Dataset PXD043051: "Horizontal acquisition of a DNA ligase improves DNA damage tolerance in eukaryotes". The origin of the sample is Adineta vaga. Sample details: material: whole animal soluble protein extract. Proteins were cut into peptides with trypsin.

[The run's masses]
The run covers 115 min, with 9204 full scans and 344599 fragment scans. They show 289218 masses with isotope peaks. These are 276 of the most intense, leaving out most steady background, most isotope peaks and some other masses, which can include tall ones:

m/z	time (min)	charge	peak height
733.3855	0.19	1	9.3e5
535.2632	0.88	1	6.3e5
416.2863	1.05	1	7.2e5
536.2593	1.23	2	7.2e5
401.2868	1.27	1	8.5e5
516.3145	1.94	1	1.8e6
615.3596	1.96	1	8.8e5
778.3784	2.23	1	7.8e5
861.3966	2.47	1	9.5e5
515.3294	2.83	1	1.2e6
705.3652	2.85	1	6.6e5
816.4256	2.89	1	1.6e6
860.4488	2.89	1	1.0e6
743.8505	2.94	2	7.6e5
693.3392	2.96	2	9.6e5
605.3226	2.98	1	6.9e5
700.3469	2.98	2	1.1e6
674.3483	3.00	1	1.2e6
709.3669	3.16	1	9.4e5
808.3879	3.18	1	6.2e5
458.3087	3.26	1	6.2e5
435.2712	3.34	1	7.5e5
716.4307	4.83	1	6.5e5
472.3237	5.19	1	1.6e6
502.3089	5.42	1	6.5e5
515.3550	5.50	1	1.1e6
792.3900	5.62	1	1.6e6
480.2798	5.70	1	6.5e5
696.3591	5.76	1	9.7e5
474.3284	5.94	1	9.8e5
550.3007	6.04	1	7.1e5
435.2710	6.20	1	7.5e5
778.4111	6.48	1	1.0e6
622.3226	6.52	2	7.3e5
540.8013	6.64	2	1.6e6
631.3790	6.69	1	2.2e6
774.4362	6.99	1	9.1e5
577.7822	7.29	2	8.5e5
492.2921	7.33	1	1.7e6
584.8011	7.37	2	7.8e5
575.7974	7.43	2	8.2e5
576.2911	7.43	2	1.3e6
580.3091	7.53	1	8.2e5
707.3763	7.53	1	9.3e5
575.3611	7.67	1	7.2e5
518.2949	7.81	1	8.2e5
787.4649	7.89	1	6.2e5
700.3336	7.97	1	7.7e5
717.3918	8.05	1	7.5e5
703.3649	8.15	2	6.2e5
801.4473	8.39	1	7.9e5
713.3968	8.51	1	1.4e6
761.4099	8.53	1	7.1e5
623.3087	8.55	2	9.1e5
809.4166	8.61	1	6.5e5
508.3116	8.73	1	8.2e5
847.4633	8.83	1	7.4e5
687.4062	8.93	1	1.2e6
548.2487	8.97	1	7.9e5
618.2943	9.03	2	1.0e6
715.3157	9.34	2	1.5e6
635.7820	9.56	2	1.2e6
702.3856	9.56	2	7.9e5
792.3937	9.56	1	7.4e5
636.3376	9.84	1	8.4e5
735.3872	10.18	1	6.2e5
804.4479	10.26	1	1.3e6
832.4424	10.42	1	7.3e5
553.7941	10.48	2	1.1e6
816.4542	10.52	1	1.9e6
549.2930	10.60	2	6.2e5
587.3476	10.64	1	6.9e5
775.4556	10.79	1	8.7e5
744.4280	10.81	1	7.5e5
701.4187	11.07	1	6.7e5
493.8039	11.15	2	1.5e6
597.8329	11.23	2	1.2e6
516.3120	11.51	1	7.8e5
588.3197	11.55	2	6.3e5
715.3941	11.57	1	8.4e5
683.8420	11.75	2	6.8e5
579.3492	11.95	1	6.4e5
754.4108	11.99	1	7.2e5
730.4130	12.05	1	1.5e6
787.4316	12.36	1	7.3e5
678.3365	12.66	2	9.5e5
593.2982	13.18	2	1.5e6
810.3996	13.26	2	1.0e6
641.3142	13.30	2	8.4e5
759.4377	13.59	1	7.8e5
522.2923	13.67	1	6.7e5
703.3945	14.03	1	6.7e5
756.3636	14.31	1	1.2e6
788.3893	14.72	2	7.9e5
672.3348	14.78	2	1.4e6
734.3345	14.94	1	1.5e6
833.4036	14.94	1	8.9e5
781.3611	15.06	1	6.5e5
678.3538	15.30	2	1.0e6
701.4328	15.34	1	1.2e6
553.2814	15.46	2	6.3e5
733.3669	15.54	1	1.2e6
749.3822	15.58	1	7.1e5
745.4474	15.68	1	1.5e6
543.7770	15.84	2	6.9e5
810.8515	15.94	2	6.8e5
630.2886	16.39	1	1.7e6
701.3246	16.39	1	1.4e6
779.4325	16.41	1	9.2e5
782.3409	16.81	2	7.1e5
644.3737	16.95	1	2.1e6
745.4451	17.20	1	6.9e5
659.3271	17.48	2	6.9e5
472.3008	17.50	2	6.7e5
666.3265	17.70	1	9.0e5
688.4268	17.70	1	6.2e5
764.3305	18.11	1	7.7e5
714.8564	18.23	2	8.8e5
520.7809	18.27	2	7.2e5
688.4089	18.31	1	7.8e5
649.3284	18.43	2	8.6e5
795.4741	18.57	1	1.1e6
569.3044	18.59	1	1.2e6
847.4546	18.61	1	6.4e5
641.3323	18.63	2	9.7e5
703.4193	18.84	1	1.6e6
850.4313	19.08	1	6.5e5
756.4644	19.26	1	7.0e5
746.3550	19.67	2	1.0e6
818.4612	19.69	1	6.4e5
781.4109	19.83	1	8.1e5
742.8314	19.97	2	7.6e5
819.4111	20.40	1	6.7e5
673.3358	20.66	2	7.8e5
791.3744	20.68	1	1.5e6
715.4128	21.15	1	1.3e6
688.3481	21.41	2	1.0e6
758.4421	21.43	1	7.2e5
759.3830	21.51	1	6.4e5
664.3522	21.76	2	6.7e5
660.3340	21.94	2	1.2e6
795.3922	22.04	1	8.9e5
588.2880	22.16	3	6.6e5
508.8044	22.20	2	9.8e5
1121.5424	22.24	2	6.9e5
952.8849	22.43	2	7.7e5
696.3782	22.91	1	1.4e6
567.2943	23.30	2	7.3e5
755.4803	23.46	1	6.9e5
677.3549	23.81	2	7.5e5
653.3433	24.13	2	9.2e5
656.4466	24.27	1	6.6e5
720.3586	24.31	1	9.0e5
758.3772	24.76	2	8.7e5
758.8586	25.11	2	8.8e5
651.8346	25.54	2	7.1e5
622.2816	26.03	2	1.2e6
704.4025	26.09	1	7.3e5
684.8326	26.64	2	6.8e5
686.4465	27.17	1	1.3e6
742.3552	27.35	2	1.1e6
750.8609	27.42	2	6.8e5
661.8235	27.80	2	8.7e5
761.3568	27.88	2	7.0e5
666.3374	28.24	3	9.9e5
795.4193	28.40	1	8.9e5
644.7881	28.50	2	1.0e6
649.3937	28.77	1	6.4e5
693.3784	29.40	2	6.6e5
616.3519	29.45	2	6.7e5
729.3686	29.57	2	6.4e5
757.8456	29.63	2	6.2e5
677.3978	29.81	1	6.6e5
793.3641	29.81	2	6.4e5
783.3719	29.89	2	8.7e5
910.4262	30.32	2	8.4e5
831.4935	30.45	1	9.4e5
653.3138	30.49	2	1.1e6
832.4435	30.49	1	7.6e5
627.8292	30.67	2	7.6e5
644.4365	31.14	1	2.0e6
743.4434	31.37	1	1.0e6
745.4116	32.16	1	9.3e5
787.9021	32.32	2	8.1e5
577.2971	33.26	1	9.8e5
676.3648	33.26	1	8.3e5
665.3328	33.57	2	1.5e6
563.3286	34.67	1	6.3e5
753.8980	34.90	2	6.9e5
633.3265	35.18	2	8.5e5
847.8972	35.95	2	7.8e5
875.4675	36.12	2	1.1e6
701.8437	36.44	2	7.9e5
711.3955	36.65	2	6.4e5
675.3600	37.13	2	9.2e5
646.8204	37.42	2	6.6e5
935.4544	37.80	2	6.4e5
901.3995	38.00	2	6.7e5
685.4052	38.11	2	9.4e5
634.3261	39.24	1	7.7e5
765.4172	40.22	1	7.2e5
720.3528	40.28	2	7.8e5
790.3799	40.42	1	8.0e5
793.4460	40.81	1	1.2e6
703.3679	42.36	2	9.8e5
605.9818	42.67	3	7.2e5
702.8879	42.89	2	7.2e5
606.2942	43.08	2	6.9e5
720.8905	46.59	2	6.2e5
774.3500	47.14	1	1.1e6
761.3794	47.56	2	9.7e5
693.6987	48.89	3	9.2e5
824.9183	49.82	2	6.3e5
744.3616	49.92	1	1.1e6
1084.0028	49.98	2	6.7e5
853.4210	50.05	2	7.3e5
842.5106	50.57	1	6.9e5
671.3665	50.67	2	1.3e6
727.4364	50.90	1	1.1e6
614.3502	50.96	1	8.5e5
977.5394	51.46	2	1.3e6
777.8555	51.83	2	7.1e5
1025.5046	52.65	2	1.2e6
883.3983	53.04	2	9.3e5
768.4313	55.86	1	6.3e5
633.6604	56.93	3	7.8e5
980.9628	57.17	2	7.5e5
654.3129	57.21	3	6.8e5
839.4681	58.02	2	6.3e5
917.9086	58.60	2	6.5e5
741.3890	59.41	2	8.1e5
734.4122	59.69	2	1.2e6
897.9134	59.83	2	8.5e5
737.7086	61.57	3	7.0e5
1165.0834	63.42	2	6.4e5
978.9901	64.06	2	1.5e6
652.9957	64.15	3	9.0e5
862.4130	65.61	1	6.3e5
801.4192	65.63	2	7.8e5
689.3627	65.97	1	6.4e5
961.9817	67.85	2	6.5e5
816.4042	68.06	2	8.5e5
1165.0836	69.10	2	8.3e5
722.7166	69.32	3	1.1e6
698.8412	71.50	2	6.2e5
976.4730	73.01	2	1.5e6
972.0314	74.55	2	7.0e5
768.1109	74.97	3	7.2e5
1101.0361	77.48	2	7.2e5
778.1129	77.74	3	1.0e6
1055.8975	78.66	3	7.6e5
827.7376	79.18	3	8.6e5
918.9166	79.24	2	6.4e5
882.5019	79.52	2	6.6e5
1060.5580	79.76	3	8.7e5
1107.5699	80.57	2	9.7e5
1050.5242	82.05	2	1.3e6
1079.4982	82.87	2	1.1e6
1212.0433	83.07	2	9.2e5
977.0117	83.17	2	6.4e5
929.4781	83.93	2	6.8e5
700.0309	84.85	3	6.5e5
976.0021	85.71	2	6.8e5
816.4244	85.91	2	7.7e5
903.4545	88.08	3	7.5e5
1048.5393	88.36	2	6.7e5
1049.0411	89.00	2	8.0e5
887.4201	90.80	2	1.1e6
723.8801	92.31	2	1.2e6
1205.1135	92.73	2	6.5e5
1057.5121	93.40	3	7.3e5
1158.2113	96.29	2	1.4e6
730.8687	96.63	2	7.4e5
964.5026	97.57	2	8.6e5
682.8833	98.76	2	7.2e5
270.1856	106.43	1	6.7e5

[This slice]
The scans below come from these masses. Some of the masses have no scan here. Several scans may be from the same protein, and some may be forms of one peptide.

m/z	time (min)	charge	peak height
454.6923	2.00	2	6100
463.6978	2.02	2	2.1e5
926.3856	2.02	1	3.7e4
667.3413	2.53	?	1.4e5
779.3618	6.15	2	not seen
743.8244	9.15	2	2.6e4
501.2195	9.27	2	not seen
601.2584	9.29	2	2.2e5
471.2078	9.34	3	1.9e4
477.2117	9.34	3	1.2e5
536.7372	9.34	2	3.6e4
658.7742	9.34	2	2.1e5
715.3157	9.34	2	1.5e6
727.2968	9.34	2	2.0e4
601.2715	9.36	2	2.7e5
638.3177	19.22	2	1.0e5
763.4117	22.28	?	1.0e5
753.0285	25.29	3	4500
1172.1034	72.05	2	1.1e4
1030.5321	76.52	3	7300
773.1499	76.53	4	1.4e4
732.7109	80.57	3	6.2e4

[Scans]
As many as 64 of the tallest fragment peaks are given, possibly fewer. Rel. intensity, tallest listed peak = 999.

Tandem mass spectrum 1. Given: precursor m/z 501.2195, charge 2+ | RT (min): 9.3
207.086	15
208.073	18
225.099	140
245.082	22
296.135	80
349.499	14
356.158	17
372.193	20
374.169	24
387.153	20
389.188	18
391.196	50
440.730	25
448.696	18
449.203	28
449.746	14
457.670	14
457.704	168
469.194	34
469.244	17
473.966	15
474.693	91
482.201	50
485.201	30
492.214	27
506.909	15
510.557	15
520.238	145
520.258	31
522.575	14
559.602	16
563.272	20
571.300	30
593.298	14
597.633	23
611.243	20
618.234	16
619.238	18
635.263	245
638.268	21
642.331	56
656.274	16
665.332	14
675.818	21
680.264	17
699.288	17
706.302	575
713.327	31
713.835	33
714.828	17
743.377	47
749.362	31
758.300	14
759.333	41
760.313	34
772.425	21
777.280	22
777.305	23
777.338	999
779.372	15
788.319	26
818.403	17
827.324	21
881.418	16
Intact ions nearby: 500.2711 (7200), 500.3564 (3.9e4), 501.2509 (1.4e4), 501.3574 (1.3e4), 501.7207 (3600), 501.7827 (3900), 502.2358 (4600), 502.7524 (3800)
Annotation: 207.086 b2-H2O+, 225.099 b2+, 296.135 b3+, 374.169 y3-NH3+, 387.153 int(AADE), 391.196 y3+, 448.696 y8-H2O++, 457.704 y8++, 482.201 b5+, 492.214 prec-H2O++, 520.238 y4+, 611.243 b6+, 618.234 y5-NH3+, 635.263 y5+, 680.264 b7-H2O+, 706.302 y6+, 759.333 y7-H2O+, 760.313 y7-NH3+, 777.338 y7+, 827.324 b8+
Best match: SHAADESER (high)
Protein: Tropomyosin (EDS130_LOCUS1051, A0A813N2Z0, Adineta ricciae)

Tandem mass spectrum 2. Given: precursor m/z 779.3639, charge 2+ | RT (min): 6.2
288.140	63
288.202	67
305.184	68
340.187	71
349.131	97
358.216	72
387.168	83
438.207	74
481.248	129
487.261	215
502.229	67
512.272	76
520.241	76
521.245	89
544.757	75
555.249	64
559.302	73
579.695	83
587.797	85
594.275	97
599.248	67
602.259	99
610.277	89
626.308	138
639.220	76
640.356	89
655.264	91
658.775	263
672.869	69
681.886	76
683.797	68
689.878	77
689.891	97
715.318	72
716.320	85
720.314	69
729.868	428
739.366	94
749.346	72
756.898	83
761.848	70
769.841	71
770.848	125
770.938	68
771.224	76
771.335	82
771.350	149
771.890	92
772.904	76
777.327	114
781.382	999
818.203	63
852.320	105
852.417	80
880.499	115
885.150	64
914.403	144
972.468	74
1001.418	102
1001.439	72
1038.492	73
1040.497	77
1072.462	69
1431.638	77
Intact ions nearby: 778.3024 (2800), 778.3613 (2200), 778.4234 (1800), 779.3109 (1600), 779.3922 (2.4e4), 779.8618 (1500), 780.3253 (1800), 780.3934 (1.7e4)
Relative to scan 1, this peptide measures about 556.29 Da heavier. Shared peaks include that scan's y4+ and y7+. Shifted by that mass: that scan's b2+ to 781.382 (b7+ here), b3+ to 852.417 (b8+ here), b5+ to 1038.492 (b10+ here).
Annotation: 340.187 b3-NH3+, 502.229 y4-H2O+, 520.241 y4+, 626.308 b6-H2O+, 658.775 y12++, 683.797 b13-NH3++, 715.318 y13++, 770.848 prec-NH3++, 777.327 y7+, 781.382 b7+, 852.417 b8+, 914.403 y8+, 1001.418 y9+, 1038.492 b10+, 1072.462 y10+
Best match: KLDEASHAADESER (high)
Protein: Tropomyosin (EDS130_LOCUS1051, A0A813N2Z0, Adineta ricciae)

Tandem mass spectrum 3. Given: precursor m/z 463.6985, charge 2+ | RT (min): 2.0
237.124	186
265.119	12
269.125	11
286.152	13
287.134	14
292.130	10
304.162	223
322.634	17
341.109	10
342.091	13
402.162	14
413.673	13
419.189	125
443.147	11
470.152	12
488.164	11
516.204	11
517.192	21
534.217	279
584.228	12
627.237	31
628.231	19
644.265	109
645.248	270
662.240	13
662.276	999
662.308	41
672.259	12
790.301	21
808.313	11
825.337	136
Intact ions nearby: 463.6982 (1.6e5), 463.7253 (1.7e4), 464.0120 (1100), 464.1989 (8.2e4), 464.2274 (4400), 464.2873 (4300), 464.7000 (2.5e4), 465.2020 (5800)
Annotation: 237.124 a2+, 265.119 b2+, 286.152 y2-H2O+, 287.134 y2-NH3+, 292.130 int(YQ), 304.162 y2+, 322.634 y5-H2O++, 402.162 y3-NH3+, 419.189 y3+, 488.164 int(QDDE), 516.204 y4-H2O+, 517.192 y4-NH3+, 534.217 y4+, 644.265 y5-H2O+, 645.248 y5-NH3+, 662.276 y5+, 808.313 y6-NH3+, 825.337 y6+
Best match: TYQDDER (high)
Protein: Tropomyosin (EDS130_LOCUS1051, A0A813N2Z0, Adineta ricciae)

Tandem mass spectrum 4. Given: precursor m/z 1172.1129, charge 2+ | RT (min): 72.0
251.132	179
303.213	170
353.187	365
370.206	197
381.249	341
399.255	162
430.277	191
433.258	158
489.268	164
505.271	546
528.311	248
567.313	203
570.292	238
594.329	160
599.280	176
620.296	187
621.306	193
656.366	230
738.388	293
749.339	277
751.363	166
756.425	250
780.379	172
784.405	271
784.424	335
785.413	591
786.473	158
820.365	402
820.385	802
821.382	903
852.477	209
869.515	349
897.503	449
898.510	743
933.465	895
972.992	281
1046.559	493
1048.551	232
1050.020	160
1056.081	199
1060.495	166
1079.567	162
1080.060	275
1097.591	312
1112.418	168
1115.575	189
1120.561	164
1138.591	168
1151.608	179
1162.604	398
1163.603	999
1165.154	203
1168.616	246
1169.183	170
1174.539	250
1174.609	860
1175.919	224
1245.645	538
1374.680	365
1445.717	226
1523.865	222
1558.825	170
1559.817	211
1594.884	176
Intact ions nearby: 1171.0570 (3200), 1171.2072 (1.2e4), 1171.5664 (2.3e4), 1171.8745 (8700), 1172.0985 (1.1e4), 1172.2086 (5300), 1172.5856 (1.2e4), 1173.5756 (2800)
Annotation: 303.213 y2+, 381.249 b4-H2O+, 399.255 b4+, 505.271 y4+, 528.311 b5+, 620.296 y5+, 656.366 b6+, 749.339 y6+, 756.425 a7+, 784.424 b7+, 820.385 y7+, 821.382 y7+ M+1, 869.515 a8+, 897.503 b8+, 898.510 b8+ M+1, 933.465 y8+, 1046.559 y9+, 1079.567 y19++, 1080.060 y19++ M+1, 1097.591 b10+, 1151.608 b11-NH3+, 1162.604 prec-H2O++, 1168.616 b11+, 1174.609 y10+, 1245.645 y11+, 1374.680 y12+, 1445.717 y13+, 1558.825 y14+, 1559.817 y14+ M+1
Best match: IATLEQQLAEAQLIAEDSDRK at M+1 (high)
Protein: Tropomyosin (EDS130_LOCUS1051, A0A813N2Z0, Adineta ricciae)

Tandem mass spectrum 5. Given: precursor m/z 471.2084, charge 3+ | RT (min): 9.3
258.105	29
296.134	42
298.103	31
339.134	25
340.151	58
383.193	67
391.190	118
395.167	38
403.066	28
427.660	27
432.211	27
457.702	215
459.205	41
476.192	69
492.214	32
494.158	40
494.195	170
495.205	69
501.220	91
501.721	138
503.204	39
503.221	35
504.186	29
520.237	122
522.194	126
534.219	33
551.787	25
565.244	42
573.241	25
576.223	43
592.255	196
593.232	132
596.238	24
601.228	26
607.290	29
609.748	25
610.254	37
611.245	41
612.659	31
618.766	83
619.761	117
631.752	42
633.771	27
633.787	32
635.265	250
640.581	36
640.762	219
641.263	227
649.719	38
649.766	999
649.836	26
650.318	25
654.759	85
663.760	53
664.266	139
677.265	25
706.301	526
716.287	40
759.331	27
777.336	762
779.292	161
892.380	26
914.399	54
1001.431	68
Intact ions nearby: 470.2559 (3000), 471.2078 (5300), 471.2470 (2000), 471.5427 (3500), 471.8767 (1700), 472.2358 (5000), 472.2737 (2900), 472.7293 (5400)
Relative to scan 2, this peptide measures about 146.11 Da lighter. Shared peaks include scan 2's y4+, y7+, y8+ and y9+. Shifted by that mass: scan 2's b10+ to 892.380 (b9+ here).
Annotation: 296.134 int(ASH), 298.103 int(DE[Dehydrated]A), 340.151 b3+, 391.190 y3+, 395.167 int(HAAD), 457.702 y8++, 492.214 y9-H2O++, 501.220 y9++, 503.204 y4-NH3+, 520.237 y4+, 592.255 y11++, 610.254 b12-H2O++, 635.265 y5+, 640.762 y12-H2O++, 641.263 y12-H2O++ M+1, 649.766 y12++, 777.336 y7+, 892.380 b9+, 914.399 y8+, 1001.431 y9+
Best match: LDE[Dehydrated]ASHAADESER (fairly high)
Protein: Tropomyosin (EDS130_LOCUS1051, A0A813N2Z0, Adineta ricciae)

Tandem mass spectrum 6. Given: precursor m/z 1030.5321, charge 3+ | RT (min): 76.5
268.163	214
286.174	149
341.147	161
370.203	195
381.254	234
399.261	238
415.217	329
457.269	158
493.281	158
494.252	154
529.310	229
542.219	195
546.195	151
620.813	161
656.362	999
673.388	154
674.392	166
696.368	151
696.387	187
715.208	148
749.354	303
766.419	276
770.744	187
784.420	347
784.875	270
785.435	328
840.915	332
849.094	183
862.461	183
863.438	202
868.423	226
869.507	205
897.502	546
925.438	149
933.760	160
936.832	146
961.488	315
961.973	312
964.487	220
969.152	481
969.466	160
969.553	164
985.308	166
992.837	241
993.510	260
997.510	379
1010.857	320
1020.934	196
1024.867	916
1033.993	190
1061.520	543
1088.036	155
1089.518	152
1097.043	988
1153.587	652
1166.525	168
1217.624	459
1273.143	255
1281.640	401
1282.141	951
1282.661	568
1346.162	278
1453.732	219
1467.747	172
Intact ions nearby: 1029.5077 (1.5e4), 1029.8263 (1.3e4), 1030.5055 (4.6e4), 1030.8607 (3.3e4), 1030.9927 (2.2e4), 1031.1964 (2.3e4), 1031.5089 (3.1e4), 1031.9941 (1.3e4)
Annotation: 268.163 b3-H2O+, 286.174 b3+, 381.254 b4-H2O+, 399.261 b4+, 415.217 int(ATLE), 656.362 b6+, 749.354 y6-NH3+, 766.419 b7-H2O+, 784.420 b7+, 840.915 y14++, 869.507 a8+, 897.502 b8+, 961.488 y16++, 969.152 y25+++, 992.837 y26+++, 1024.867 prec-NH3+++, 1061.520 y18++, 1088.036 y19-H2O++, 1097.043 y19++, 1153.587 y20++, 1217.624 y21++, 1273.143 y22-NH3++, 1281.640 y22++, 1282.141 y22++ M+1, 1346.162 y23++
Best match: IATLEQQLAEAQLIAEDSDRKYD[Methyl]EVAR (very low); alternatively IATLEQQLAEAQLIAED[Methyl]SDRKYDEVAR (very low); alternatively IATLEQQLAEAQLIAEDSD[Methyl]RKYDEVAR (very low); alternatively IATLEQQLAEAQLIAEDSDRKYDE[Methyl]VAR (very low)
These differ only in where the modification sits.
Protein: Tropomyosin (EDS130_LOCUS1051, A0A813N2Z0, Adineta ricciae), if the peptide is right

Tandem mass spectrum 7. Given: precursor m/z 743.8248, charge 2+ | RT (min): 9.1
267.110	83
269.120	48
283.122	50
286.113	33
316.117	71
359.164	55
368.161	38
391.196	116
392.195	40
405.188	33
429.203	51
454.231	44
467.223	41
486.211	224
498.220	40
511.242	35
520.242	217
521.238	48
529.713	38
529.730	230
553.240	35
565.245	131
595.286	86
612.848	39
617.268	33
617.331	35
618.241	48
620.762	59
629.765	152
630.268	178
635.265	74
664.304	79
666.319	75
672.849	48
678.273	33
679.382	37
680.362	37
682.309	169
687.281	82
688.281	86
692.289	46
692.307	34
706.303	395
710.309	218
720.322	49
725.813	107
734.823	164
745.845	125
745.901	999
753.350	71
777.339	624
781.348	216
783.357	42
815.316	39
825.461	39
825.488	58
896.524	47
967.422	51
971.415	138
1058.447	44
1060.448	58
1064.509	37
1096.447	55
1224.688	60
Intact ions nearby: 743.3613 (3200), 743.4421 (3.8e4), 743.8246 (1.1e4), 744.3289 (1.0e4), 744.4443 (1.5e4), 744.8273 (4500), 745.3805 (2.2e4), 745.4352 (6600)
Compared with scan 2, the neutral mass is about 71.08 Da lighter. Shared peaks include that scan's y4+ and y7+. Shifted by that mass: that scan's b7+ to 710.309 (b6+ here), b8+ to 781.348 (b7+ here), b10+ to 967.422 (b9+ here).
Annotation: 391.196 y3+, 429.203 b4+, 486.211 y8++, 498.220 b5-H2O+, 520.242 y4+, 529.730 y9++, 565.245 y10++, 618.241 y5-NH3+, 620.762 y11-H2O++, 629.765 y11++, 630.268 y11++ M+1, 635.265 y5+, 678.273 y12-H2O++, 687.281 y12++, 688.281 y6-H2O+, 692.307 b6-H2O+, 706.303 y6+, 710.309 b6+, 734.823 prec-H2O++, 753.350 a7+, 777.339 y7+, 781.348 b7+, 967.422 b9+, 971.415 y8+, 1058.447 y9+, 1096.447 b10+
Best match: LDEASH[Carbamidomethyl]AADESER (fairly high)
Protein: Tropomyosin (EDS130_LOCUS1051, A0A813N2Z0, Adineta ricciae)

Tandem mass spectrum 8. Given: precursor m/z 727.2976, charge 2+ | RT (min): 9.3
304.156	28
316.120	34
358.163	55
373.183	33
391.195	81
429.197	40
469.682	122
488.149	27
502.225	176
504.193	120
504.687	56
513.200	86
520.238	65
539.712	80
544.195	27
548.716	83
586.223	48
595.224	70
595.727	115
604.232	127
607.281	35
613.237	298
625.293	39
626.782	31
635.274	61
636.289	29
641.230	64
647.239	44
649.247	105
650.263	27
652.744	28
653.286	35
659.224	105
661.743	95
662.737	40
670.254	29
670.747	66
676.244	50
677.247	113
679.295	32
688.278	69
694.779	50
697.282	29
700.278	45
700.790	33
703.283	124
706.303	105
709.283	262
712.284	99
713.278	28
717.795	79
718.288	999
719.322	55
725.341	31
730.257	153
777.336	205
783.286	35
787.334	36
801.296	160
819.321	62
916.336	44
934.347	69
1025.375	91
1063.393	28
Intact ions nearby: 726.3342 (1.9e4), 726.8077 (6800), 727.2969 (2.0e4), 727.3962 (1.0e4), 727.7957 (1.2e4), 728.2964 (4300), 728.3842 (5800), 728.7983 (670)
Annotation: none made
Best match: none found

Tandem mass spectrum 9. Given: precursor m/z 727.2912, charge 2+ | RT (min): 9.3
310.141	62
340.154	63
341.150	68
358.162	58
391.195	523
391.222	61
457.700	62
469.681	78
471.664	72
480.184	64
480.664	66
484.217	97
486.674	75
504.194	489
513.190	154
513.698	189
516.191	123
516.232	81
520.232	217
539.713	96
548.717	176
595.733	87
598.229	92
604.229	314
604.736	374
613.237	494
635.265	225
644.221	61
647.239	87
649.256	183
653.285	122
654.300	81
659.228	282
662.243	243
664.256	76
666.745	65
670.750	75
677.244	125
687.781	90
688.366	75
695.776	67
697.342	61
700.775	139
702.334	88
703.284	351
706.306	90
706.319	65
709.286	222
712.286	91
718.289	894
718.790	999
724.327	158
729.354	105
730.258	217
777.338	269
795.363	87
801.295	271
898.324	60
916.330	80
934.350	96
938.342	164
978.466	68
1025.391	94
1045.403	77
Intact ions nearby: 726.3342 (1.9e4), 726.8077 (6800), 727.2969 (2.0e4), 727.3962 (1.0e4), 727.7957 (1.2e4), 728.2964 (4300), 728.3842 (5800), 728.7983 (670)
Relative to scan 7, this peptide measures about 33.07 Da lighter. Shared peaks include that scan's y3+ and y4+. Shifted by that mass, divided by the ion's charge: that scan's b9+ to 934.350, y8+ to 938.342, y8++ to 469.681, y9+ to 1025.391, y9++ to 513.190.
Annotation: 340.154 b3-H2O+, 358.162 b3+, 391.195 y3+, 469.681 y8++, 504.194 y9-H2O++, 513.190 y9++, 516.232 b5+, 520.232 y4+, 539.713 y10-H2O++, 548.717 y10++, 604.229 y11-H2O++, 604.736 y11-H2O++ M+1, 613.237 y11++, 653.285 b6+, 659.228 y5+, 662.243 y12-NH3++, 670.750 y12++, 706.319 b7-H2O+, 718.289 prec-H2O++, 718.790 prec-NH3++, 724.327 b7+, 730.258 y6+, 795.363 b8+, 801.295 y7+, 916.330 b9-H2O+, 934.350 b9+, 938.342 y8+, 1025.391 y9+
Best match: LDEASHAADESER, carrying an aluminium ion in place of three protons (+23.958 Da) at an undetermined site (fairly high)
Protein: Tropomyosin (EDS130_LOCUS1051, A0A813N2Z0, Adineta ricciae)

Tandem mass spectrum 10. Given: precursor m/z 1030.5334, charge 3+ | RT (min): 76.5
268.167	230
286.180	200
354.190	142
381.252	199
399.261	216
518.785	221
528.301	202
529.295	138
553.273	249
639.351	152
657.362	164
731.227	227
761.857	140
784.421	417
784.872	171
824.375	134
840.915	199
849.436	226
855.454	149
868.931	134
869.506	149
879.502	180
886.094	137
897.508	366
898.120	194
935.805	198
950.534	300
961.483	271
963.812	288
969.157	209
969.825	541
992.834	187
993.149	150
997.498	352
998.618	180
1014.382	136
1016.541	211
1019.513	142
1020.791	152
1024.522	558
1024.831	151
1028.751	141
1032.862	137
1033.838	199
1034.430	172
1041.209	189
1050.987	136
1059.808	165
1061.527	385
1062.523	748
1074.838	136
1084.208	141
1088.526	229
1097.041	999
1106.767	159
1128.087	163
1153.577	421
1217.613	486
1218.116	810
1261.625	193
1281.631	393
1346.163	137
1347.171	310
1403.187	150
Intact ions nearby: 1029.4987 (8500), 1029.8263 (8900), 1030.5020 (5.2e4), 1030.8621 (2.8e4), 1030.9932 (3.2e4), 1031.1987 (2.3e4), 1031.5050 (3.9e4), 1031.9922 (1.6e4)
Annotation: 268.167 b3-H2O+, 286.180 b3+, 381.252 b4-H2O+, 399.261 b4+, 518.785 y8++, 528.301 b5+, 784.421 b7+, 840.915 y14++, 869.506 a8+, 879.502 b8-H2O+, 897.508 b8+, 950.534 b9-H2O+, 961.483 y16++, 969.157 y25+++, 992.834 y26+++, 1019.513 y8-NH3+, 1024.522 prec-H2O+++, 1061.527 y18++, 1088.526 y19-NH3++, 1097.041 y19++, 1153.577 y20++, 1217.613 y21++, 1218.116 y21++ M+1, 1281.631 y22++, 1346.163 y23++
Best match: IATLEQQLAEAQLIAEDSD[Methyl]RKYDEVAR (very low); alternatively IATLEQQLAEAQLIAED[Methyl]SDRKYDEVAR (very low); alternatively IATLEQQLAEAQLIAE[Methyl]DSDRKYDEVAR (very low); alternatively IATLEQQLAEAQLIAEDSDRKYD[Methyl]EVAR (very low)
These differ only in where the modification sits.
Protein: Tropomyosin (EDS130_LOCUS1051, A0A813N2Z0, Adineta ricciae), if the peptide is right

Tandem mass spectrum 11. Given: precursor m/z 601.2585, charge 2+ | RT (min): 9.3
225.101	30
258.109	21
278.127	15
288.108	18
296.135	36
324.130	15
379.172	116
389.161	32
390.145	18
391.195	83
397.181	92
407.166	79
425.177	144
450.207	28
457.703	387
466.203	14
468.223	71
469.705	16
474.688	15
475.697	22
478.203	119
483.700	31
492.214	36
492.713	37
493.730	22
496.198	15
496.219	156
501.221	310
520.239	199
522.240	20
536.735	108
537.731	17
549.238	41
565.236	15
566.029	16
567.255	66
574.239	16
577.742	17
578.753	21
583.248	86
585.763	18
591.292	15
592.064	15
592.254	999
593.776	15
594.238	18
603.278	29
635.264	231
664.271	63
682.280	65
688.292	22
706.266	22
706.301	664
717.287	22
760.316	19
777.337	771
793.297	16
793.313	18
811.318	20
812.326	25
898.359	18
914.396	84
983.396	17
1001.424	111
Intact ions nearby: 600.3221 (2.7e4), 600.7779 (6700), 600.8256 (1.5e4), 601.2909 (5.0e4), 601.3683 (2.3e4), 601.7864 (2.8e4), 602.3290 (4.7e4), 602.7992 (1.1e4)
Relative to scan 1, the neutral mass is about 200.08 Da heavier. The peaks in common include that scan's y3+, y4+, y5+, y6+, y7+ and y8++. Shifted by that mass: that scan's b2+ to 425.177 (b4+ here), b3+ to 496.219 (b5+ here), b5+ to 682.280 (b7+ here), b6+ to 811.318 (b8+ here).
Annotation: 258.109 int(AAD), 278.127 int(ASH-H2O), 296.135 int(ASH), 391.195 y3+, 397.181 a4+, 407.166 b4-H2O+, 425.177 b4+, 457.703 y8++, 468.223 a5+, 478.203 b5-H2O+, 492.214 y9-H2O++, 492.713 y9-NH3++, 496.219 b5+, 501.221 y9++, 520.239 y4+, 536.735 y10++, 549.238 b6-H2O+, 567.255 b6+, 592.254 prec-H2O++, 635.264 y5+, 664.271 b7-H2O+, 682.280 b7+, 688.292 y6-H2O+, 706.301 y6+, 760.316 y7-NH3+, 777.337 y7+, 793.313 b8-H2O+, 811.318 b8+, 898.359 b9+, 914.396 y8+, 1001.424 y9+
Best match: EASHAADESER (high)
Protein: Tropomyosin (EDS130_LOCUS1051, A0A813N2Z0, Adineta ricciae)

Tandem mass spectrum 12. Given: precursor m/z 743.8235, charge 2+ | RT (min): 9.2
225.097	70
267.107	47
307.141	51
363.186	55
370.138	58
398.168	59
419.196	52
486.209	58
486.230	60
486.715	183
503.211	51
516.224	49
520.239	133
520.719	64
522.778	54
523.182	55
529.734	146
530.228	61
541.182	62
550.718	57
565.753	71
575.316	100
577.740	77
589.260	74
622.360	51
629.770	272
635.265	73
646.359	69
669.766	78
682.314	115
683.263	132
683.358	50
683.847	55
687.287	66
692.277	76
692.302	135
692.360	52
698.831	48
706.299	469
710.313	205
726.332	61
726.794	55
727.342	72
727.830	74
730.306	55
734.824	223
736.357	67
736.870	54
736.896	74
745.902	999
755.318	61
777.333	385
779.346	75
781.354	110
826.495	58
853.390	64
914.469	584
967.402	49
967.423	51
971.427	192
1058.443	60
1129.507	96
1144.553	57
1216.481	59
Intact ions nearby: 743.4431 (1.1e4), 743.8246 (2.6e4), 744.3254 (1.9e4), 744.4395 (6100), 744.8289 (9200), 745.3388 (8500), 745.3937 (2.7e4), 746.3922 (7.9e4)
Same precursor as scan 7 and at about the same time. Recurring here: that scan's y6+, y7+, y8+, y8++, y9+, y9++, y11++ and y12++.
Annotation: 486.209 y8++, 503.211 y4-NH3+, 516.224 b5+, 520.239 y4+, 520.719 y9-H2O++, 529.734 y9++, 629.770 y11++, 635.265 y5+, 682.314 a6+, 687.287 y12++, 692.302 b6-H2O+, 706.299 y6+, 710.313 b6+, 734.824 prec-H2O++, 777.333 y7+, 781.354 b7+, 967.402 b9+, 971.427 y8+, 1058.443 y9+, 1129.507 y10+
Best match: LDEASH[Carbamidomethyl]AADESER (fairly high)
Protein: Tropomyosin (EDS130_LOCUS1051, A0A813N2Z0, Adineta ricciae)

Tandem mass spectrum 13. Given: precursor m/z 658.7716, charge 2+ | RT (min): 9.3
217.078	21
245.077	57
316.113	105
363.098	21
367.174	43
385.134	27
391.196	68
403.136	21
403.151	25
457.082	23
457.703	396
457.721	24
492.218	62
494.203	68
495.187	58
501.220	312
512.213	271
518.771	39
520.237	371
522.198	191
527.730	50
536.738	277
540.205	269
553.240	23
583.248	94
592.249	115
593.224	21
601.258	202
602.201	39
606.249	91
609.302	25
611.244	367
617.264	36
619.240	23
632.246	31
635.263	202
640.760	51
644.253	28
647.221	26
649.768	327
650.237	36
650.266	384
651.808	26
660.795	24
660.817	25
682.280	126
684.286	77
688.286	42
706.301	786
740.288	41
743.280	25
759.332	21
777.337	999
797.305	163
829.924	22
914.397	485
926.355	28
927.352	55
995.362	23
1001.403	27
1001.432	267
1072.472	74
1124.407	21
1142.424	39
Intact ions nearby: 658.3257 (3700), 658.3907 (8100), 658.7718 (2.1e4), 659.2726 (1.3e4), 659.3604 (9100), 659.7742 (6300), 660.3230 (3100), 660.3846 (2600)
Relative to scan 11, the neutral mass is about 115.03 Da heavier. Recurring here: that scan's y5+, y6+, y7+, y8+, y8++, y9+, y9++ and y10++. Shifted by that mass: scan 11's b4+ to 540.205 (b5+ here), b5+ to 611.244 (b6+ here), b6+ to 682.280 (b7+ here), b7+ to 797.305 (b8+ here), b8+ to 926.355 (b9+ here).
Annotation: 245.077 b2+, 316.113 b3+, 367.174 int(ASHA), 385.134 b4-H2O+, 391.196 y3+, 403.151 b4+, 457.703 y8++, 492.218 y9-H2O++, 501.220 y9++, 512.213 a5+, 520.237 y4+, 522.198 b5-H2O+, 527.730 y10-H2O++, 536.738 y10++, 540.205 b5+, 583.248 a6+, 592.249 y11-H2O++, 601.258 y11++, 611.244 b6+, 635.263 y5+, 649.768 prec-H2O++, 650.266 prec-NH3++, 682.280 b7+, 688.286 y6-H2O+, 706.301 y6+, 759.332 y7-H2O+, 777.337 y7+, 797.305 b8+, 914.397 y8+, 926.355 b9+, 995.362 b10-H2O+, 1001.432 y9+, 1072.472 y10+, 1124.407 b11-H2O+, 1142.424 b11+
Best match: DEASHAADESER (high)
Protein: Tropomyosin (EDS130_LOCUS1051, A0A813N2Z0, Adineta ricciae)

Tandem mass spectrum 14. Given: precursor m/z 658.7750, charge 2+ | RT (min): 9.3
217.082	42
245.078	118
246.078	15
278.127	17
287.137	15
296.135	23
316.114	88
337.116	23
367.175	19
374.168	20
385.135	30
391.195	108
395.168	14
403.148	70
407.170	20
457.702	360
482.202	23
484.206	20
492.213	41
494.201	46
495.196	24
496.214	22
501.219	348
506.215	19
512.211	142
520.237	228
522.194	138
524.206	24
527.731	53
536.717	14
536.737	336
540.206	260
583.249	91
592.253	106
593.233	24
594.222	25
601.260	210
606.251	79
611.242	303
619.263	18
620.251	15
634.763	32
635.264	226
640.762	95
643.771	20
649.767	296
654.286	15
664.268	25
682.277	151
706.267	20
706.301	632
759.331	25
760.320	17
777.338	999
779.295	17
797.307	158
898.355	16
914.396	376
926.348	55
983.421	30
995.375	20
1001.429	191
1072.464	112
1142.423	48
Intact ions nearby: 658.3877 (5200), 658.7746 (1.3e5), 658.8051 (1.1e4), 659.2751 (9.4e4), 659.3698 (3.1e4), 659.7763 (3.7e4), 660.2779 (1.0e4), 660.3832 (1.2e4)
Same precursor as scan 13 and at about the same time. The peaks in common include scan 13's y7+, y8+, y8++, y9+, y9++, y10+, y10++ and y11++.
Annotation: 217.082 a2+, 245.078 b2+, 278.127 int(ASH-H2O), 287.137 y2-NH3+, 296.135 int(ASH), 316.114 b3+, 367.175 int(ASHA), 374.168 y3-NH3+, 385.135 b4-H2O+, 391.195 y3+, 395.168 int(HAAD), 403.148 b4+, 457.702 y8++, 492.213 y9-H2O++, 501.219 y9++, 512.211 a5+, 520.237 y4+, 522.194 b5-H2O+, 527.731 y10-H2O++, 536.737 y10++, 540.206 b5+, 583.249 a6+, 592.253 y11-H2O++, 593.233 b6-H2O+, 601.260 y11++, 611.242 b6+, 635.264 y5+, 649.767 prec-H2O++, 654.286 a7+, 664.268 b7-H2O+, 682.277 b7+, 706.301 y6+, 759.331 y7-H2O+, 777.338 y7+, 779.295 b8-H2O+, 797.307 b8+, 898.355 a9+, 914.396 y8+, 926.348 b9+, 983.421 y9-H2O+, 995.375 b10-H2O+, 1001.429 y9+, 1072.464 y10+, 1142.423 b11+
Best match: DEASHAADESER (high)
Protein: Tropomyosin (EDS130_LOCUS1051, A0A813N2Z0, Adineta ricciae)

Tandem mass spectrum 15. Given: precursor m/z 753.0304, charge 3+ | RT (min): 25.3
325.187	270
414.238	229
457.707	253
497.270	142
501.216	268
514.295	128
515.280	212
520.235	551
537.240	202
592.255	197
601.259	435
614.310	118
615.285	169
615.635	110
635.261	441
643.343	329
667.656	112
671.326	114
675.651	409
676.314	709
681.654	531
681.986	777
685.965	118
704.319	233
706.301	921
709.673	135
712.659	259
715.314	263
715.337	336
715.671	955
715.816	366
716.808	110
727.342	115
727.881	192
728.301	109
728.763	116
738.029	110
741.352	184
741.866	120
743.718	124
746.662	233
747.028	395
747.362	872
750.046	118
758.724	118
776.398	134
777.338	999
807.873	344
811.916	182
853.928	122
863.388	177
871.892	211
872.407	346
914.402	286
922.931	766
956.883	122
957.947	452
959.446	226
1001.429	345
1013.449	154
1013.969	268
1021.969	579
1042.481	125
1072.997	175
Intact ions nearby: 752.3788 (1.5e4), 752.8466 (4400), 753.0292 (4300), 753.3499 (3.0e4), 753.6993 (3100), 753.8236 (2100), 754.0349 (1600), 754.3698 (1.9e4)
Relative to scan 2, this peptide measures about 699.36 Da heavier. Recurring here: scan 2's y4+, y7+, y8+, y9+ and y13++.
Annotation: 457.707 y8++, 501.216 y9++, 520.235 y4+, 592.255 y11-H2O++, 601.259 y11++, 635.261 y5+, 706.301 y6+, 715.314 y13++, 715.337 y19+++, 715.816 y13++ M+1, 747.028 prec-H2O+++, 747.362 prec-NH3+++, 776.398 b14++, 777.338 y7+, 811.916 b15++, 914.402 y8+, 1001.429 y9+
Best match: LQQTTQKLDEASHAADESER (fairly high)
Protein: Tropomyosin (EDS130_LOCUS1051, A0A813N2Z0, Adineta ricciae)

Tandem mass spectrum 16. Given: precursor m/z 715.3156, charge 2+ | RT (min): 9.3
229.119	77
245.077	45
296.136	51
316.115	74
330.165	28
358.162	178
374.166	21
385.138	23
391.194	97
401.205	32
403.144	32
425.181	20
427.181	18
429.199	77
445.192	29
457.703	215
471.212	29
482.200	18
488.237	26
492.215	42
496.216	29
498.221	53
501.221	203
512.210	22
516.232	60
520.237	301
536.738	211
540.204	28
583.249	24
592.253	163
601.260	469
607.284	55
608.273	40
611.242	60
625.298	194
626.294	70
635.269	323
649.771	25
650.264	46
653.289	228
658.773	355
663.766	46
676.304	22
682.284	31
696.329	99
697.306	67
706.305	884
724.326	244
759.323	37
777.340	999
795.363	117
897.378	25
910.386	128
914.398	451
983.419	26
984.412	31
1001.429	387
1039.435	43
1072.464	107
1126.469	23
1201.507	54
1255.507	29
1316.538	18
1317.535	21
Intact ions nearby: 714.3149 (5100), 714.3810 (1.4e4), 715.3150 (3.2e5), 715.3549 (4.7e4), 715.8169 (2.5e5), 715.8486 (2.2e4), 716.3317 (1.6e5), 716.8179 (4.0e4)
Relative to scan 12, this peptide measures about 57.02 Da lighter. Recurring here: scan 12's b5+, y4+, y5+, y6+ and y7+. Shifted by that mass, divided by the ion's charge: that scan's b6+ to 653.289, b7+ to 724.326, b9+ to 910.386, y8+ to 914.398, y8++ to 457.703.
Annotation: 229.119 b2+, 245.077 int(DE), 296.136 int(ASH), 316.115 int(DEA), 330.165 a3+, 358.162 b3+, 374.166 y3-NH3+, 391.194 y3+, 401.205 a4+, 403.144 int(DEAS), 425.181 int(EASH), 429.199 b4+, 457.703 y8++, 488.237 a5+, 492.215 y9-H2O++, 498.221 b5-H2O+, 501.221 y9++, 516.232 b5+, 520.237 y4+, 536.738 y10++, 592.253 y11-H2O++, 601.260 y11++, 625.298 a6+, 635.269 y5+, 649.771 y12-H2O++, 650.264 y12-NH3++, 653.289 b6+, 658.773 y12++, 696.329 a7+, 706.305 y6+, 724.326 b7+, 759.323 y7-H2O+, 777.340 y7+, 795.363 b8+, 897.378 y8-NH3+, 910.386 b9+, 914.398 y8+, 983.419 y9-H2O+, 984.412 y9-NH3+, 1001.429 y9+, 1039.435 b10+, 1072.464 y10+, 1126.469 b11+, 1201.507 y11+, 1255.507 b12+, 1316.538 y12+, 1317.535 y12+ M+1
Best match: LDEASHAADESER (high)
Protein: Tropomyosin (EDS130_LOCUS1051, A0A813N2Z0, Adineta ricciae)

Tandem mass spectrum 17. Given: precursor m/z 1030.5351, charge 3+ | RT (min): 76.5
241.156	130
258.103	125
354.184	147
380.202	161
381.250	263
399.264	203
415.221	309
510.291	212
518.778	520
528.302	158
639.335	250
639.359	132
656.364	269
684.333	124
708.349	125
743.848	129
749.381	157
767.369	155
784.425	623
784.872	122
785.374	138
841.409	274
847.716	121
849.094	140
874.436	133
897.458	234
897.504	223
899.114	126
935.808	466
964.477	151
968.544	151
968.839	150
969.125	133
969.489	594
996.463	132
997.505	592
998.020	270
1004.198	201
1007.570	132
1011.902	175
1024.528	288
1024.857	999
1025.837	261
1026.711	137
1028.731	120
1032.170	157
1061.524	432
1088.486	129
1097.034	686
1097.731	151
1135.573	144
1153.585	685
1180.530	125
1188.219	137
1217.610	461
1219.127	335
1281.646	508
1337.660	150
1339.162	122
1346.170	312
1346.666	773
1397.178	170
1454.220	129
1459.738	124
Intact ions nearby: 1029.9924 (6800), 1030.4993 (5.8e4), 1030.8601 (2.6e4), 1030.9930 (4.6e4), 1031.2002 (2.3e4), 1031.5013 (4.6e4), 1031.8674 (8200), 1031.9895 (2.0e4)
Annotation: none made
Best match: unidentified

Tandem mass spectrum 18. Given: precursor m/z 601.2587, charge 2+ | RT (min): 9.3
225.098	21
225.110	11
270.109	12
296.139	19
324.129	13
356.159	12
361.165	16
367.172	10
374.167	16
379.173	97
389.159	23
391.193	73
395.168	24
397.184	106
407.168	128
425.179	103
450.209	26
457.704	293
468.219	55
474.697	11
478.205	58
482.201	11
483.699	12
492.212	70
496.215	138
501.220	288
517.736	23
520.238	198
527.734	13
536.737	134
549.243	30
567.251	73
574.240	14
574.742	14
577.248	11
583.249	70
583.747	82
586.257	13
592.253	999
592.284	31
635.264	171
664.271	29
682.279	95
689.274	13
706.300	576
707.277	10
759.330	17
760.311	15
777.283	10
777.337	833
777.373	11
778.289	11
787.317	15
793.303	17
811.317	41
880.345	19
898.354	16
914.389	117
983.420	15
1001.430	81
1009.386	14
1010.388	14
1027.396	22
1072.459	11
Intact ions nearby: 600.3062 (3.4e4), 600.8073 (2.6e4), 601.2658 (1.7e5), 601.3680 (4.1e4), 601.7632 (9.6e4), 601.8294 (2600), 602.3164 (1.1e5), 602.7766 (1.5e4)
The same precursor as scan 11 and at about the same time. The peaks in common include that scan's y5+, y6+, y7+, y8+, y8++, y9+, y9++ and y10++.
Annotation: 225.098 int(SH), 270.109 b3-H2O+, 367.172 int(ASHA), 374.167 y3-NH3+, 391.193 y3+, 395.168 int(HAAD), 397.184 a4+, 407.168 b4-H2O+, 425.179 b4+, 457.704 y8++, 468.219 a5+, 478.205 b5-H2O+, 492.212 y9-H2O++, 496.215 b5+, 501.220 y9++, 520.238 y4+, 527.734 y10-H2O++, 536.737 y10++, 549.243 b6-H2O+, 567.251 b6+, 592.253 prec-H2O++, 635.264 y5+, 664.271 b7-H2O+, 682.279 b7+, 689.274 y6-NH3+, 706.300 y6+, 759.330 y7-H2O+, 760.311 y7-NH3+, 777.337 y7+, 793.303 b8-H2O+, 811.317 b8+, 880.345 b9-H2O+, 898.354 b9+, 914.389 y8+, 983.420 y9-H2O+, 1001.430 y9+, 1009.386 b10-H2O+, 1010.388 b10-H2O+ M+1, 1027.396 b10+, 1072.459 y10+
Best match: EASHAADESER (high)
Protein: Tropomyosin (EDS130_LOCUS1051, A0A813N2Z0, Adineta ricciae)

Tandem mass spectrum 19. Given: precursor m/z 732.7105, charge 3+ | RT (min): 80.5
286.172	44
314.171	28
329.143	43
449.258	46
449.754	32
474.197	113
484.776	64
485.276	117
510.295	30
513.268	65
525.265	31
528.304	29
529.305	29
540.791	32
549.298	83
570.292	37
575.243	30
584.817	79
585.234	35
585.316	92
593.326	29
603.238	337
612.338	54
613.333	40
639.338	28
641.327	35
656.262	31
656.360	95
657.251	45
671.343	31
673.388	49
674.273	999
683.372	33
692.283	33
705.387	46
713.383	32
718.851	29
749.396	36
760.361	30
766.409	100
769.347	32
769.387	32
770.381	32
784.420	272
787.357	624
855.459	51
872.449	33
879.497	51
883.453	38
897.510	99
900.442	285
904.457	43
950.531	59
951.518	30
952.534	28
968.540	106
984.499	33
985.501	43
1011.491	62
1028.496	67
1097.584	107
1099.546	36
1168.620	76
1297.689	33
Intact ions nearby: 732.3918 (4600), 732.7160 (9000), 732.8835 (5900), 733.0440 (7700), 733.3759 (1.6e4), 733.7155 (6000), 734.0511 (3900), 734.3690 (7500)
Annotation: 314.171 int(LAE), 329.143 int(EAQ), 474.197 y4+, 510.295 b5-H2O+, 528.304 b5+, 603.238 y5+, 639.338 b6-NH3+, 656.262 y6-H2O+, 656.360 b6+, 657.251 y6-NH3+, 674.273 y6+, 766.409 b7-H2O+, 769.347 y7-H2O+, 784.420 b7+, 787.357 y7+, 879.497 b8-H2O+, 897.510 b8+, 900.442 y8+, 950.531 b9-H2O+, 951.518 b9-NH3+, 968.540 b9+, 1028.496 y9+, 1097.584 b10+, 1099.546 y10+, 1168.620 b11+
Best match: IATLEQQLAEAQLIAEDS[Dehydrated]DR (very low); alternatively IATLEQQLAEAQLIAED[Dehydrated]SDR (very low); alternatively IATLEQQLAEAQLIAEDSD[Dehydrated]R (very low)
These differ only in where the modification sits.
Protein: Tropomyosin (EDS130_LOCUS1051, A0A813N2Z0, Adineta ricciae)

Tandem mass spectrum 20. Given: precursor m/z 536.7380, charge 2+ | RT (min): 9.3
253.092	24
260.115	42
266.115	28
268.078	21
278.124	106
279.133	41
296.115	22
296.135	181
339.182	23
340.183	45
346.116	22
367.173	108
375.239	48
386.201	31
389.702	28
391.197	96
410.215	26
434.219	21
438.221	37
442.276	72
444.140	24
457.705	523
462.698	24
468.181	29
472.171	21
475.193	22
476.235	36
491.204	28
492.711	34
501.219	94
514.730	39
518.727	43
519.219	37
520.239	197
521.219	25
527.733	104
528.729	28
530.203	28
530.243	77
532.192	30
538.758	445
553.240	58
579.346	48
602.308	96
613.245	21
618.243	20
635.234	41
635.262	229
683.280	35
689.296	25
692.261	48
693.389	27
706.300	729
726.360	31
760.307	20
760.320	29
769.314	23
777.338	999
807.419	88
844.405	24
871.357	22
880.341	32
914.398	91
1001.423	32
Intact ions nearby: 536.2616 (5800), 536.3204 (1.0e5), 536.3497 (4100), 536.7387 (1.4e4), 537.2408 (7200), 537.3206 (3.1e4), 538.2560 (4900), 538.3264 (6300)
Relative to scan 1, this peptide measures about 71.04 Da heavier. Shared peaks include scan 1's y3+, y4+, y5+, y6+, y7+ and y8++. Shifted by that mass: scan 1's b2+ to 296.135 (b3+ here), b3+ to 367.173 (b4+ here), b5+ to 553.240 (b6+ here).
Annotation: 278.124 b3-H2O+, 296.135 b3+, 367.173 b4+, 391.197 y3+, 457.705 y8++, 492.711 y9-NH3++, 501.219 y9++, 520.239 y4+, 527.733 prec-H2O++, 553.240 b6+, 618.243 y5-NH3+, 635.262 y5+, 706.300 y6+, 760.307 y7-NH3+, 769.314 b8+, 777.338 y7+, 880.341 b9-H2O+, 914.398 y8+, 1001.423 y9+
Best match: ASHAADESER (high)
Protein: Tropomyosin (EDS130_LOCUS1051, A0A813N2Z0, Adineta ricciae)

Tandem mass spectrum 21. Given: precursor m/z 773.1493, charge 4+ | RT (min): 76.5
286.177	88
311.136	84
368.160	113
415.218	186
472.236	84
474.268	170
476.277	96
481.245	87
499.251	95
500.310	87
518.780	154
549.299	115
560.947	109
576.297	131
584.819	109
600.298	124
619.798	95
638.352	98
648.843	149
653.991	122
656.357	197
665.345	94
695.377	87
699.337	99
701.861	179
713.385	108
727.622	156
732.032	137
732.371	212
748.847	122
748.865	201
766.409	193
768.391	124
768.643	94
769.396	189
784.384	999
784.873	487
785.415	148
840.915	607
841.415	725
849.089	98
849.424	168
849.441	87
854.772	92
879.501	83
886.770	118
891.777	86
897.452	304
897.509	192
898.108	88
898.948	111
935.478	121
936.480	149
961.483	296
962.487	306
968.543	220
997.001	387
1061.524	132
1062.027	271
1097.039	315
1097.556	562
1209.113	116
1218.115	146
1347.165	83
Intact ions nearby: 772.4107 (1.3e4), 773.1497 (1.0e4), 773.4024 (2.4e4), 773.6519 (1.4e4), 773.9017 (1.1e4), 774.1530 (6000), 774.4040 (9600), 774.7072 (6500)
Annotation: 286.177 b3+, 415.218 int(ATLE), 474.268 y4+, 499.251 int(LEQQ), 518.780 y8++, 560.947 y14+++, 576.297 y9++, 619.798 y10++, 638.352 b6-H2O+, 656.357 b6+, 701.861 y24++++, 748.847 y12++, 766.409 b7-H2O+, 768.643 prec-H2O++++, 769.396 y20+++, 784.384 y13++, 840.915 y14++, 841.415 y14++ M+1, 854.772 y22+++, 879.501 b8-H2O+, 897.452 y15++, 897.509 b8+, 935.478 y24+++, 961.483 y16++, 968.543 b9+, 997.001 y17++, 1061.524 y18++, 1062.027 y18++ M+1, 1097.039 y19++, 1209.113 y21-NH3++
Best match: IATLEQQLAEAQLIAED[Methyl]SDRKYDEVAR (low); alternatively IATLEQQLAEAQLIAE[Methyl]DSDRKYDEVAR (very low); alternatively IATLEQQLAEAQLIAEDSD[Methyl]RKYDEVAR (very low)
These differ only in where the modification sits.
Protein: Tropomyosin (EDS130_LOCUS1051, A0A813N2Z0, Adineta ricciae)

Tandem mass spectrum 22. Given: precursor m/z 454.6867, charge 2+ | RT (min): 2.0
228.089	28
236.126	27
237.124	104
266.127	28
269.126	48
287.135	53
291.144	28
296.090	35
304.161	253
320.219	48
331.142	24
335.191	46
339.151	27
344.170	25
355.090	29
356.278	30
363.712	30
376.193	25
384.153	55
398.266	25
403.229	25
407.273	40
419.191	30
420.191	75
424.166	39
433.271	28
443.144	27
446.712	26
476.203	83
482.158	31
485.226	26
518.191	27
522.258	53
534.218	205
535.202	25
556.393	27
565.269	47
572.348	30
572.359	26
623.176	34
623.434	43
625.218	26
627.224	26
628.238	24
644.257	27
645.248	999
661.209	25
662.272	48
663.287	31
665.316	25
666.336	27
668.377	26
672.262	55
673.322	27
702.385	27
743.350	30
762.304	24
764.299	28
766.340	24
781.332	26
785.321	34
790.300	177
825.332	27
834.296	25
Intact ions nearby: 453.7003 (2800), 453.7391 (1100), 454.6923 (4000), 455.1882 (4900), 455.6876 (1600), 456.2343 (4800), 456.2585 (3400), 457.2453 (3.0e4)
Relative to scan 3, the neutral mass is about 18.02 Da lighter. Shared peaks include that scan's y2+, y3+, y4+, y5+ and y6+.
Annotation: 287.135 y2-NH3+, 304.161 y2+, 419.191 y3+, 534.218 y4+, 644.257 y5-H2O+, 645.248 y5-NH3+, 662.272 y5+, 825.332 y6+
Best match: T[Dehydrated]YQDDER (fairly high)
Protein: Tropomyosin (EDS130_LOCUS1051, A0A813N2Z0, Adineta ricciae)

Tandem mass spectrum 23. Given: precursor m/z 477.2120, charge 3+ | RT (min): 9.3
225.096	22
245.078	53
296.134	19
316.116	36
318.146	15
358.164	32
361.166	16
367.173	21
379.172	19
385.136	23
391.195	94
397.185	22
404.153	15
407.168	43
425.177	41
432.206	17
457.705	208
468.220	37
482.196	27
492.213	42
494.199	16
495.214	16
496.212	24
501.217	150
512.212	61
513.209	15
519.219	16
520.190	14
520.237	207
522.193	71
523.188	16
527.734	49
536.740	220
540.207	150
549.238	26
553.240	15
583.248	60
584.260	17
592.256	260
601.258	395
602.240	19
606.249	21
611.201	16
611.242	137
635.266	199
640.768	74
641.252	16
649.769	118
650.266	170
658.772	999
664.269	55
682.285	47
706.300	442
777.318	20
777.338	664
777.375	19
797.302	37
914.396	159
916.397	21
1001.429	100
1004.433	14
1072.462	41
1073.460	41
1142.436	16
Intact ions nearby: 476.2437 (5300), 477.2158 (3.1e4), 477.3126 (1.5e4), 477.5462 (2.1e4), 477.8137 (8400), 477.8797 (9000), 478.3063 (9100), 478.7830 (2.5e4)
The same neutral mass as scan 16, in a different charge state and at about the same time. Shared peaks include scan 16's y8+, y8++, y9+, y9++, y10+, y10++, y11++ and y12++.
Annotation: 245.078 int(DE), 296.134 int(ASH), 316.116 int(DEA), 318.146 b6-H2O++, 358.164 b3+, 367.173 int(ASHA), 391.195 y3+, 425.177 int(EASH), 457.705 y8++, 492.213 y9-H2O++, 501.217 y9++, 520.237 y4+, 527.734 y10-H2O++, 536.740 y10++, 592.256 y11-H2O++, 601.258 y11++, 635.266 y5+, 649.769 y12-H2O++, 650.266 y12-NH3++, 658.772 y12++, 706.300 y6+, 777.338 y7+, 914.396 y8+, 1001.429 y9+, 1072.462 y10+, 1073.460 y10+ M+1
Best match: LDEASHAADESER (high)
Protein: Tropomyosin (EDS130_LOCUS1051, A0A813N2Z0, Adineta ricciae)

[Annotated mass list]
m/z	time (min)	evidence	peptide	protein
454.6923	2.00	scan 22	T[Dehydrated]YQDDER	Tropomyosin (A0A813N2Z0)
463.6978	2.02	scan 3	TYQDDER	Tropomyosin (A0A813N2Z0)
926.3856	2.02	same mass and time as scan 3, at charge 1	TYQDDER	Tropomyosin (A0A813N2Z0)
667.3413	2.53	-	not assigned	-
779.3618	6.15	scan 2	KLDEASHAADESER	Tropomyosin (A0A813N2Z0)
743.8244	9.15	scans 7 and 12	LDEASH[Carbamidomethyl]AADESER	Tropomyosin (A0A813N2Z0)
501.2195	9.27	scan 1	SHAADESER	Tropomyosin (A0A813N2Z0)
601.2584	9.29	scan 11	EASHAADESER	Tropomyosin (A0A813N2Z0)
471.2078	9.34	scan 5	LDE[Dehydrated]ASHAADESER	Tropomyosin (A0A813N2Z0)
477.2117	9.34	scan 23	LDEASHAADESER	Tropomyosin (A0A813N2Z0)
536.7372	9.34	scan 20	ASHAADESER	Tropomyosin (A0A813N2Z0)
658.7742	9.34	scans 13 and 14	DEASHAADESER	Tropomyosin (A0A813N2Z0)
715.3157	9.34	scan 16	LDEASHAADESER	Tropomyosin (A0A813N2Z0)
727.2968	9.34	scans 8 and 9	LDEASHAADESER with an aluminium ion in place of three protons (+23.958 Da); the site is not settled	Tropomyosin (A0A813N2Z0)
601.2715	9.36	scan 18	EASHAADESER	Tropomyosin (A0A813N2Z0)
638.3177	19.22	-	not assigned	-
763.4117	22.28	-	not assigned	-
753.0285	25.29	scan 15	LQQTTQKLDEASHAADESER	Tropomyosin (A0A813N2Z0)
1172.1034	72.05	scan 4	IATLEQQLAEAQLIAEDSDRK at M+1	Tropomyosin (A0A813N2Z0)
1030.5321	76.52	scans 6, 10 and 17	IATLEQQLAEAQLIAEDSD[Methyl]RKYDEVAR (only a guess)	Tropomyosin (A0A813N2Z0), if the peptide is right
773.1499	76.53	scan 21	IATLEQQLAEAQLIAED[Methyl]SDRKYDEVAR (site uncertain)	Tropomyosin (A0A813N2Z0)
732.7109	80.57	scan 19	IATLEQQLAEAQLIAEDS[Dehydrated]DR (site uncertain)	Tropomyosin (A0A813N2Z0)

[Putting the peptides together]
- Scans 1, 2, 3, 4, 5, 7, 9, 11, 12, 13, 14, 15, 16, 18, 19, 20, 21, 22 and 23: 11 peptides of Tropomyosin (EDS130_LOCUS1051, A0A813N2Z0, Adineta ricciae). These scans cover residues 116-135 and 144-177 of its 294 residues. Scans 6 and 10 may belong here too.